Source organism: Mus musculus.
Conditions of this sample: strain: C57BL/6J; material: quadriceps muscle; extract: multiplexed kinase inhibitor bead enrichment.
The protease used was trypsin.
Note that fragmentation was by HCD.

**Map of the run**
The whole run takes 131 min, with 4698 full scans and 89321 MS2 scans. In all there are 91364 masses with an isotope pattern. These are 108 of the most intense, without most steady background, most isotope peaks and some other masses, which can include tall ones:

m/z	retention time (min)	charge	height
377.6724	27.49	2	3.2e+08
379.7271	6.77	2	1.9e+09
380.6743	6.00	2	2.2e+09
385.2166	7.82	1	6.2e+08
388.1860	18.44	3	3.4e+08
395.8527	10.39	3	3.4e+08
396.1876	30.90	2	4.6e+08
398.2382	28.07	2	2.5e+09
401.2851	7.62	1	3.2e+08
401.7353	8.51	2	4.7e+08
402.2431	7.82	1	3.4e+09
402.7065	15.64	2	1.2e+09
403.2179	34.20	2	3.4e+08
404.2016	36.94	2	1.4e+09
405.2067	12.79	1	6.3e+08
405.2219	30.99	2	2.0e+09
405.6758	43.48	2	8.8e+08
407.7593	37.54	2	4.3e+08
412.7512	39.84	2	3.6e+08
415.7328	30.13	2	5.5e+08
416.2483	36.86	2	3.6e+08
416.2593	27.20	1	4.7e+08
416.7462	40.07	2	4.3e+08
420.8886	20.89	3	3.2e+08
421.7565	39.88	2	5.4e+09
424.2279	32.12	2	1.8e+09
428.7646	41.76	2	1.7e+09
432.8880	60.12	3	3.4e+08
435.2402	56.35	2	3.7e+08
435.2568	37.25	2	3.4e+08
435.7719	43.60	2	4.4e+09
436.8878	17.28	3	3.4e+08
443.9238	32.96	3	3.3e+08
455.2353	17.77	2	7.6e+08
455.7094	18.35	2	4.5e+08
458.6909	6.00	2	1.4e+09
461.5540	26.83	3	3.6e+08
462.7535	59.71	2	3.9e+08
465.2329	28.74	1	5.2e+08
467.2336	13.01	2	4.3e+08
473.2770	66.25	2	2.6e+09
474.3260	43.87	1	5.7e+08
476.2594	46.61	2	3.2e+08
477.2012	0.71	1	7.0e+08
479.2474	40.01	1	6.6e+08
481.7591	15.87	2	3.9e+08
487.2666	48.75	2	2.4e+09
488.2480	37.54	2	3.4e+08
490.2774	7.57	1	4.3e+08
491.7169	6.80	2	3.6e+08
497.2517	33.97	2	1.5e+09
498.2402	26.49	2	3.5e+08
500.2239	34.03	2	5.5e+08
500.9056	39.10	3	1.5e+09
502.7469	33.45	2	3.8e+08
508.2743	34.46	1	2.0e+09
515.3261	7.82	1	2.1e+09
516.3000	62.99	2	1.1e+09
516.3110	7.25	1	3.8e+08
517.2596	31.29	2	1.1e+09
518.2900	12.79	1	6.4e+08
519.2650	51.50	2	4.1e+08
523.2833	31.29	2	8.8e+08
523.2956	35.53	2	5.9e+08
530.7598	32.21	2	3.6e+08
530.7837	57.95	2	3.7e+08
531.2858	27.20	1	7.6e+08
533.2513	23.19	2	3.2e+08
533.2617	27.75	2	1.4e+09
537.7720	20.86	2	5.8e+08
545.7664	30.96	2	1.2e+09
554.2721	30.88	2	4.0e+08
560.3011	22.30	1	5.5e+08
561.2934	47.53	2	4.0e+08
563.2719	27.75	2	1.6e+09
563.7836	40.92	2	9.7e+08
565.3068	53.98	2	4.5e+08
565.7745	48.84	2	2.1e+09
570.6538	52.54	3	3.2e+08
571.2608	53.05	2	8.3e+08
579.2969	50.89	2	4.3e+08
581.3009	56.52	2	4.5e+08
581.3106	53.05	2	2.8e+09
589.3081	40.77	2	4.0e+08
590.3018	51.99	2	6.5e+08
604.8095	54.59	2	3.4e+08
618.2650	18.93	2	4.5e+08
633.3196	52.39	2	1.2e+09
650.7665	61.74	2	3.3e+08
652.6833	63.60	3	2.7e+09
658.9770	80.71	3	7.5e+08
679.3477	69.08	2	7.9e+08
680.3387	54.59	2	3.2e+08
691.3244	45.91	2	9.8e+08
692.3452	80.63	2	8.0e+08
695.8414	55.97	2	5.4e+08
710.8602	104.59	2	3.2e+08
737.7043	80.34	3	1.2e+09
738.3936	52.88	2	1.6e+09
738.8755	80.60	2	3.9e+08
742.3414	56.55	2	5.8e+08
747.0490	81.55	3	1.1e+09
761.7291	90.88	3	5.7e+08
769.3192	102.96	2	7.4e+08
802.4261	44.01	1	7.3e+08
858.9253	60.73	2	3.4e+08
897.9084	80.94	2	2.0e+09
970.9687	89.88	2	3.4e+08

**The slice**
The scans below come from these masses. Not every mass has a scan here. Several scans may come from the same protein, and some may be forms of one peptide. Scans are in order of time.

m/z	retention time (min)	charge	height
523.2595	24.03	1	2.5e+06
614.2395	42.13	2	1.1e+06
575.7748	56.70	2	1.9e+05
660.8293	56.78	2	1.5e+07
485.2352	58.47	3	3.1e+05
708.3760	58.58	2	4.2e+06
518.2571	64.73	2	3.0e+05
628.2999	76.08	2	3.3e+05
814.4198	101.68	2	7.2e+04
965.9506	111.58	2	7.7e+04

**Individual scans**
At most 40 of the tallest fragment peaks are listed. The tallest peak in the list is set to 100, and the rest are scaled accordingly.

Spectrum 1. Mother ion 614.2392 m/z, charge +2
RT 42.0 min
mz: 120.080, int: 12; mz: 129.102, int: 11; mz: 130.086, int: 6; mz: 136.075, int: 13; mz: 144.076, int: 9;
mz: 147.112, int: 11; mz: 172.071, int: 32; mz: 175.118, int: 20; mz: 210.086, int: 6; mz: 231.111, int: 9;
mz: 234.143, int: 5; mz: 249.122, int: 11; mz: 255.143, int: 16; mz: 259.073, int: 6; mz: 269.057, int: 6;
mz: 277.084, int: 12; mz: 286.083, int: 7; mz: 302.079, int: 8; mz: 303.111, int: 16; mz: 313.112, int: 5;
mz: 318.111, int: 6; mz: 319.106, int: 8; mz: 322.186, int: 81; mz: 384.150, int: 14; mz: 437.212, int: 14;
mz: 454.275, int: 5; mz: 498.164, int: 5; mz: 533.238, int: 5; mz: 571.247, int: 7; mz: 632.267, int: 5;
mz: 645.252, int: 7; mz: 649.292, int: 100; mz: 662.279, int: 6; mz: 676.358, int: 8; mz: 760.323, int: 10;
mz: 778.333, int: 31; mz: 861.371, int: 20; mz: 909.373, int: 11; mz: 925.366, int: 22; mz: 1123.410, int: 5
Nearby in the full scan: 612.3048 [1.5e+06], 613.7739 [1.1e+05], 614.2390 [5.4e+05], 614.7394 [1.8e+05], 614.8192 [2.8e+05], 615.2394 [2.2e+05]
First choice: NGM[Oxidation]MEPDDFR (confidence 65%); alternatively NGMM[Oxidation]EPDDFR (confidence 35%)
The peaks do not settle the modification site.
Protein: Alpha-actinin-3 (Actn3, O88990)
Interpreted peaks (top candidate): 175.118 y1 | 322.186 y2 | 437.212 y3 | 649.292 y5 | 778.333 y6 | 909.373 y7 | 172.071 b2 | 319.106 b3 | 632.267 y5-NH3 | 760.323 y6-H2O | 302.079 b3-NH3 | 144.076 a2 | 120.080 Imm-F

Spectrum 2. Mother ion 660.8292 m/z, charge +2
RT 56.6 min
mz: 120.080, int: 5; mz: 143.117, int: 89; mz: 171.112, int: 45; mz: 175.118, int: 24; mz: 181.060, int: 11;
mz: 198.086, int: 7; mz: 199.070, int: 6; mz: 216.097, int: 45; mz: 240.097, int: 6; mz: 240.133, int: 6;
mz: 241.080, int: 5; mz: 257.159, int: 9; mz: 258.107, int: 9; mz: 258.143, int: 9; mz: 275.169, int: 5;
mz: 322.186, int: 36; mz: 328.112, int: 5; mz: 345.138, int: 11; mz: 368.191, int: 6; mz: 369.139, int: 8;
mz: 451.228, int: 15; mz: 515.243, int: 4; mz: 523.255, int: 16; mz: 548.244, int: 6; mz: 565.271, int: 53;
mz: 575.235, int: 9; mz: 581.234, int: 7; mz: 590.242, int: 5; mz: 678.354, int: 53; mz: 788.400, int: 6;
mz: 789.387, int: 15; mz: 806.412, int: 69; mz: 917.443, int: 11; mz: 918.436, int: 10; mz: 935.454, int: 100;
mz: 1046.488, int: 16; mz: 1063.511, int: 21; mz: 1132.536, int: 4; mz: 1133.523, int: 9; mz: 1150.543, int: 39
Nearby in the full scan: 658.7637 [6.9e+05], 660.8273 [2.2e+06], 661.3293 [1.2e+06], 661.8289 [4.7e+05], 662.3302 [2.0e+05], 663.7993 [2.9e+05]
First choice: GLSQEQLNEFR (confidence 99%)
Protein: Alpha-actinin-3 (Actn3, O88990)
Interpreted peaks: 175.118 y1 | 322.186 y2 | 451.228 y3 | 565.271 y4 | 678.354 y5 | 806.412 y6 | 935.454 y7 | 1063.511 y8 | 1150.543 y9 | 171.112 b2 | 258.143 b3 | 515.243 b5 | 548.244 y4-NH3 | 788.400 y6-H2O | 789.387 y6-NH3 | 917.443 y7-H2O | 918.436 y7-NH3 | 1046.488 y8-NH3 | 523.255 y8-H2O(2+) | 1132.536 y9-H2O | 1133.523 y9-NH3 | 240.133 b3-H2O | 368.191 b4-H2O | 143.117 a2 | 198.086 internal SQ-H2O | 216.097 internal SQ | 240.097 internal QE-H2O | 258.107 internal QE | 345.138 internal SQE | 120.080 Imm-F

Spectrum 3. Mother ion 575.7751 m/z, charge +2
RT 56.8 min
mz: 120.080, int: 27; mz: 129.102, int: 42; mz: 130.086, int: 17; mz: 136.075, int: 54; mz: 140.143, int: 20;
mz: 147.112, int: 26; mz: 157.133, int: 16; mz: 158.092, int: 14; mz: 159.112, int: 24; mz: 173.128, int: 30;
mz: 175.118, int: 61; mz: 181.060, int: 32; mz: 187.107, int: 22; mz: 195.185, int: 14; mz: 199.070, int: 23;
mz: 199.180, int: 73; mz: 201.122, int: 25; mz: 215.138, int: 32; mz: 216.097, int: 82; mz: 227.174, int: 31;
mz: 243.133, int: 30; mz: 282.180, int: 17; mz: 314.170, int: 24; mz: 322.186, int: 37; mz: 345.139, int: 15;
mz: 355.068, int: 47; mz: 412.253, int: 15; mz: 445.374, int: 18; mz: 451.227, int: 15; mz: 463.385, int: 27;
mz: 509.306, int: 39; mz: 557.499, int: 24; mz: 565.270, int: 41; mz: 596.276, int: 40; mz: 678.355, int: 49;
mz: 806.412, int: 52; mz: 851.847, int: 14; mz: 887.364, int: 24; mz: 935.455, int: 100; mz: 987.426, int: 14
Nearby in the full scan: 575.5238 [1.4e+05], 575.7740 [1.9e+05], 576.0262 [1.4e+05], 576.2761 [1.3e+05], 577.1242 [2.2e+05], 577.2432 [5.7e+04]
Against scan 2, the neutral mass is about 170.11 Da lighter. The peaks in common include that scan's y1, y2, y3, y4, y5, y6 and y7. Shifted by that mass: that scan's b5 to 345.139 (b3 here).
First choice: SQEQLNEFR (confidence 99%)
Protein: Alpha-actinin-3 (Actn3, O88990)
Interpreted peaks: 175.118 y1 | 322.186 y2 | 451.227 y3 | 565.270 y4 | 678.355 y5 | 806.412 y6 | 935.455 y7 | 216.097 b2 | 345.139 b3 | 158.092 y1-NH3 | 199.070 b2-NH3 | 120.080 Imm-F

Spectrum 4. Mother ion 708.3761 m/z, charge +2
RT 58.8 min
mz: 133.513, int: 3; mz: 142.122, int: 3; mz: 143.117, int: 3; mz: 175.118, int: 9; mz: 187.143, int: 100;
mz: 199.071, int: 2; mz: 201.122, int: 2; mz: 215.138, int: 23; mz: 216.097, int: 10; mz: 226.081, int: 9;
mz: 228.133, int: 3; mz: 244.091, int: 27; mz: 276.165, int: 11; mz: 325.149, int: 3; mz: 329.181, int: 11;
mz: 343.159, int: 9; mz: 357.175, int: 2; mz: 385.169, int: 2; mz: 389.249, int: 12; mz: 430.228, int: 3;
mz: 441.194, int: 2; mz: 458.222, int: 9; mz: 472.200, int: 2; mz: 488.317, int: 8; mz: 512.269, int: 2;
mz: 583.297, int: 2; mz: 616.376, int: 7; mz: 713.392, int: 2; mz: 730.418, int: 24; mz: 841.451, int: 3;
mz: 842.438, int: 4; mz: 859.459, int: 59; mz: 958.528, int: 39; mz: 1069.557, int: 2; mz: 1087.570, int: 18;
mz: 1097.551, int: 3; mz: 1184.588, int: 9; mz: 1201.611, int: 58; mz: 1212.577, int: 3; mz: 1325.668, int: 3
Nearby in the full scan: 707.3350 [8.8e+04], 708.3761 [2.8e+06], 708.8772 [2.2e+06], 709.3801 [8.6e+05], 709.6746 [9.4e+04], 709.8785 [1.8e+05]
First choice: TINEVENQVLTR (confidence 99%)
Protein: Alpha-actinin-3 (Actn3, O88990)
Interpreted peaks: 175.118 y1 | 276.165 y2 | 389.249 y3 | 488.317 y4 | 616.376 y5 | 730.418 y6 | 859.459 y7 | 430.228 y7(2+) | 958.528 y8 | 1087.570 y9 | 1201.611 y10 | 215.138 b2 | 329.181 b3 | 458.222 b4 | 713.392 y6-NH3 | 841.451 y7-H2O | 842.438 y7-NH3 | 1069.557 y9-H2O | 1184.588 y10-NH3 | 441.194 b4-NH3 | 187.143 a2 | 216.097 internal NE-CO | 226.081 internal NE-H2O | 228.133 internal IN | 244.091 internal NE | 325.149 internal NEV-H2O | 343.159 internal NEV | 357.175 internal INE | 472.200 internal NEVE

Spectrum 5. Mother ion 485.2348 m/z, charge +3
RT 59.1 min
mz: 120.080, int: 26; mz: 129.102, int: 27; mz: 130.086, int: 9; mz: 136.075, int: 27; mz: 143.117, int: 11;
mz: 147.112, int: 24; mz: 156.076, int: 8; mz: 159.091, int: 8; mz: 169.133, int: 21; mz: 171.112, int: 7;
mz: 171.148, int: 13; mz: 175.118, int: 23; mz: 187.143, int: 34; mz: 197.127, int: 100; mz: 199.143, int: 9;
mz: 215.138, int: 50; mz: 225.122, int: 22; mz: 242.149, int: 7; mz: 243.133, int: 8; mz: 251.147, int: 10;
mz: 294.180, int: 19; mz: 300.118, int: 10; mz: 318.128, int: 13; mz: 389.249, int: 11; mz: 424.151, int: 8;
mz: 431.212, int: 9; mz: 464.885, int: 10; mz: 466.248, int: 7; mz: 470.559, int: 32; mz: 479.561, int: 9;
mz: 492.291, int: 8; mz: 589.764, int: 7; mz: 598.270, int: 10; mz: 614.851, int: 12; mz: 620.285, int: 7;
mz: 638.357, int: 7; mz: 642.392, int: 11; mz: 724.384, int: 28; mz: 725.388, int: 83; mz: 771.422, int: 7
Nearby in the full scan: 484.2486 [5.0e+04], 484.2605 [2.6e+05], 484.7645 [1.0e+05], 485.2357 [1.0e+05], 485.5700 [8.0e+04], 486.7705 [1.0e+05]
First choice: unassigned

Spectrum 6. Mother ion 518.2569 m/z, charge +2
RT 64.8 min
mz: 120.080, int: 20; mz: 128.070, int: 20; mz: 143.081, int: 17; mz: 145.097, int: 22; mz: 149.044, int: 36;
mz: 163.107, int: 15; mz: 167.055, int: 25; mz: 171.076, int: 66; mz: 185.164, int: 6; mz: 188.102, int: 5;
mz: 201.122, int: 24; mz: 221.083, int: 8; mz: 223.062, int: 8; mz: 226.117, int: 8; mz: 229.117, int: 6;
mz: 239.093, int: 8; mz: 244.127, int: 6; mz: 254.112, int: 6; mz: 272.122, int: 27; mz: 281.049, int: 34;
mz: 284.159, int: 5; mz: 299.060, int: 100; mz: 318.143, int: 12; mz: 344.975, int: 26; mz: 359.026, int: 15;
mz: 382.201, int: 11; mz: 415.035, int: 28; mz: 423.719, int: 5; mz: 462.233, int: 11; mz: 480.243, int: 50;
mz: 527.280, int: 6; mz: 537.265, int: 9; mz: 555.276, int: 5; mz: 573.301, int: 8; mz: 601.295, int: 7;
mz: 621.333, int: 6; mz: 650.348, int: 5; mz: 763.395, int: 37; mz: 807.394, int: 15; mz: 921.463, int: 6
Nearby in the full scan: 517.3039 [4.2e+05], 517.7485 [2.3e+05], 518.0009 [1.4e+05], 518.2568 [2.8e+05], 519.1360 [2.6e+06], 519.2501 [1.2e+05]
First choice: DLGEVEFAR (confidence 25%)
Protein: Alpha-actinin-3 (Actn3, O88990), if the peptide is right
Interpreted peaks: 621.333 y5 | 807.394 y7 | 229.117 b2 | 201.122 a2 | 120.080 Imm-F

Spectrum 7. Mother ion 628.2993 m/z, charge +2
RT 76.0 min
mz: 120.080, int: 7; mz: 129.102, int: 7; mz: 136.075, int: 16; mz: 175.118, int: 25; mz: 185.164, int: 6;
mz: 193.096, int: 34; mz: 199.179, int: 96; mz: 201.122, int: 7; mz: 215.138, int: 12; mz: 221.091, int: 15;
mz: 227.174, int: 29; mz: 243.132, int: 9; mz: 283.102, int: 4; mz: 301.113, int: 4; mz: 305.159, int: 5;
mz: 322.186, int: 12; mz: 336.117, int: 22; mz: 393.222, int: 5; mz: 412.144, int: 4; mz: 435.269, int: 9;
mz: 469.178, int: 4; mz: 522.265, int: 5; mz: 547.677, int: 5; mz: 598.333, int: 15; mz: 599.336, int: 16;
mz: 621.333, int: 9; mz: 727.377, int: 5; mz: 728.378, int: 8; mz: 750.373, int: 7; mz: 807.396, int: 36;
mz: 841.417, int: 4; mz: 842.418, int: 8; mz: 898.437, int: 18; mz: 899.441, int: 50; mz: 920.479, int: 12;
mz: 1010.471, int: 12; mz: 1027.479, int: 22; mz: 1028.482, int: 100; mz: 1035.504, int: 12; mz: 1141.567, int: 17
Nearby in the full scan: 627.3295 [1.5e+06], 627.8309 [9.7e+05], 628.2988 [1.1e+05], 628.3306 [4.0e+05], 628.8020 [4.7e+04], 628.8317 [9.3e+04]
First choice: GYDLGEVEFAR (confidence 98%)
Protein: Alpha-actinin-3 (Actn3, O88990)
Interpreted peaks: 175.118 y1 | 393.222 y3 | 522.265 y4 | 621.333 y5 | 750.373 y6 | 807.396 y7 | 920.479 y8 | 1035.504 y9 | 221.091 b2 | 336.117 b3 | 193.096 a2 | 120.080 Imm-F | 136.075 Imm-Y

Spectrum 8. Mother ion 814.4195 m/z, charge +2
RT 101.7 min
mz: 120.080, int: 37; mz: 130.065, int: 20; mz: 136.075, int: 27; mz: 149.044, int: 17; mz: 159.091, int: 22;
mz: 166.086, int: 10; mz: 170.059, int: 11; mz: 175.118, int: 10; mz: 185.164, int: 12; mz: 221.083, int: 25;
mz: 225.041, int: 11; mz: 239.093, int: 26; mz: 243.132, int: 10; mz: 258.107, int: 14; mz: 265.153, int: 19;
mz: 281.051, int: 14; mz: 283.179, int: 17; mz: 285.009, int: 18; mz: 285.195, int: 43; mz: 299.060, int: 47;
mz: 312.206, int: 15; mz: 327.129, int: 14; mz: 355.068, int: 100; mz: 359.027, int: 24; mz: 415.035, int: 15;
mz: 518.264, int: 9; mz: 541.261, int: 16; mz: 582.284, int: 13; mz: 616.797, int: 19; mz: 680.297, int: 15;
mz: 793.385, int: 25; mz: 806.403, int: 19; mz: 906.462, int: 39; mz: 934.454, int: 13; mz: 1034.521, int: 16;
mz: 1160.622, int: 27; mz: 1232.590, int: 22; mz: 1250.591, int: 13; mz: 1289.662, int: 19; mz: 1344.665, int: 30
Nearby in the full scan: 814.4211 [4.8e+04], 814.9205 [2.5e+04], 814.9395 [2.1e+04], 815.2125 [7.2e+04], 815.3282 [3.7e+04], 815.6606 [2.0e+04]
First choice: LEGDHQLLQESLVF (confidence 99%)
Protein: Alpha-actinin-3 (Actn3, O88990)
Interpreted peaks: 166.086 y1 | 265.153 y2 | 243.132 b2 | 680.297 b6 | 793.385 b7 | 906.462 b8 | 1034.521 b9 | 582.284 b10(2+) | 1250.591 b11 | 1232.590 b11-H2O | 616.797 b11-H2O(2+) | 120.080 Imm-F

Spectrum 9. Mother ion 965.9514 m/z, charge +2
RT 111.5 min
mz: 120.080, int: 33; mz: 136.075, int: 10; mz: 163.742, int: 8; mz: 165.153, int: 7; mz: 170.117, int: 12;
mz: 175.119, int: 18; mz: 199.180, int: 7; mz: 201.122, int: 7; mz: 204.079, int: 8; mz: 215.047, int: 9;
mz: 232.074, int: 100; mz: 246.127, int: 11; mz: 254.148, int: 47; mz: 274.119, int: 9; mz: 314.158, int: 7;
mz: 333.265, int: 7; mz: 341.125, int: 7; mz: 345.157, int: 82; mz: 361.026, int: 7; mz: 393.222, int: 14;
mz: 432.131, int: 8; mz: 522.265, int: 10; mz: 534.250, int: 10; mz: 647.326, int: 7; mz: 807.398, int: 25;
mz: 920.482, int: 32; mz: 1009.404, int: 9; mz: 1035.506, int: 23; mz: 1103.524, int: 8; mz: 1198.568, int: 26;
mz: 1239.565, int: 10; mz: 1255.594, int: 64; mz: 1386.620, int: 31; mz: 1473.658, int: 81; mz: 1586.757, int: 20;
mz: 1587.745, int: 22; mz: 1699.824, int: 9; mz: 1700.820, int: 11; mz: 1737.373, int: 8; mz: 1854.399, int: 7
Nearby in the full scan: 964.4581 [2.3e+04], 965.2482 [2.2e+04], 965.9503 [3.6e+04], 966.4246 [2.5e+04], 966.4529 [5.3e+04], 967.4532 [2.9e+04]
Compared with scan 7, this peptide measures about 675.30 Da heavier. The peaks in common include that scan's y1, y3, y4, y7, y8 and y9.
First choice: AC[Carbamidomethyl]LISMGYDLGEVEFAR (confidence 99%)
Protein: Alpha-actinin-3 (Actn3, O88990)
Interpreted peaks: 175.119 y1 | 393.222 y3 | 522.265 y4 | 807.398 y7 | 920.482 y8 | 1035.506 y9 | 1198.568 y10 | 1255.594 y11 | 1386.620 y12 | 1473.658 y13 | 1586.757 y14 | 1699.824 y15 | 232.074 b2 | 345.157 b3 | 204.079 a2 | 201.122 internal IS | 246.127 internal C[Carbamidomethyl]L-CO | 274.119 internal C[Carbamidomethyl]L | 120.080 Imm-F | 136.075 Imm-Y | 1700.820 y15 M+1

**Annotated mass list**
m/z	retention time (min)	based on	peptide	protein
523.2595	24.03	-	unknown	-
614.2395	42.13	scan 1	NGM[Oxidation]MEPDDFR (site uncertain)	Actn3
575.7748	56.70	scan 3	SQEQLNEFR	Actn3
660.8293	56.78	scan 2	GLSQEQLNEFR	Actn3
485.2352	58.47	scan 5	unknown	-
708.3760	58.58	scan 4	TINEVENQVLTR	Actn3
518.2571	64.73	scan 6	DLGEVEFAR (only a guess)	Actn3, if the peptide is right
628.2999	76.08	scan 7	GYDLGEVEFAR	Actn3
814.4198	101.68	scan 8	LEGDHQLLQESLVF	Actn3
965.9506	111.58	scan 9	AC[Carbamidomethyl]LISMGYDLGEVEFAR	Actn3

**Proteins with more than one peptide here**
- Scans 1, 2, 3, 4, 7, 8 and 9: 7 peptides of Alpha-actinin-3 (Actn3, O88990). These scans cover residues 701-714, 740-751, 755-765 and 776-802 of its 900 residues. Scan 6 may belong here too.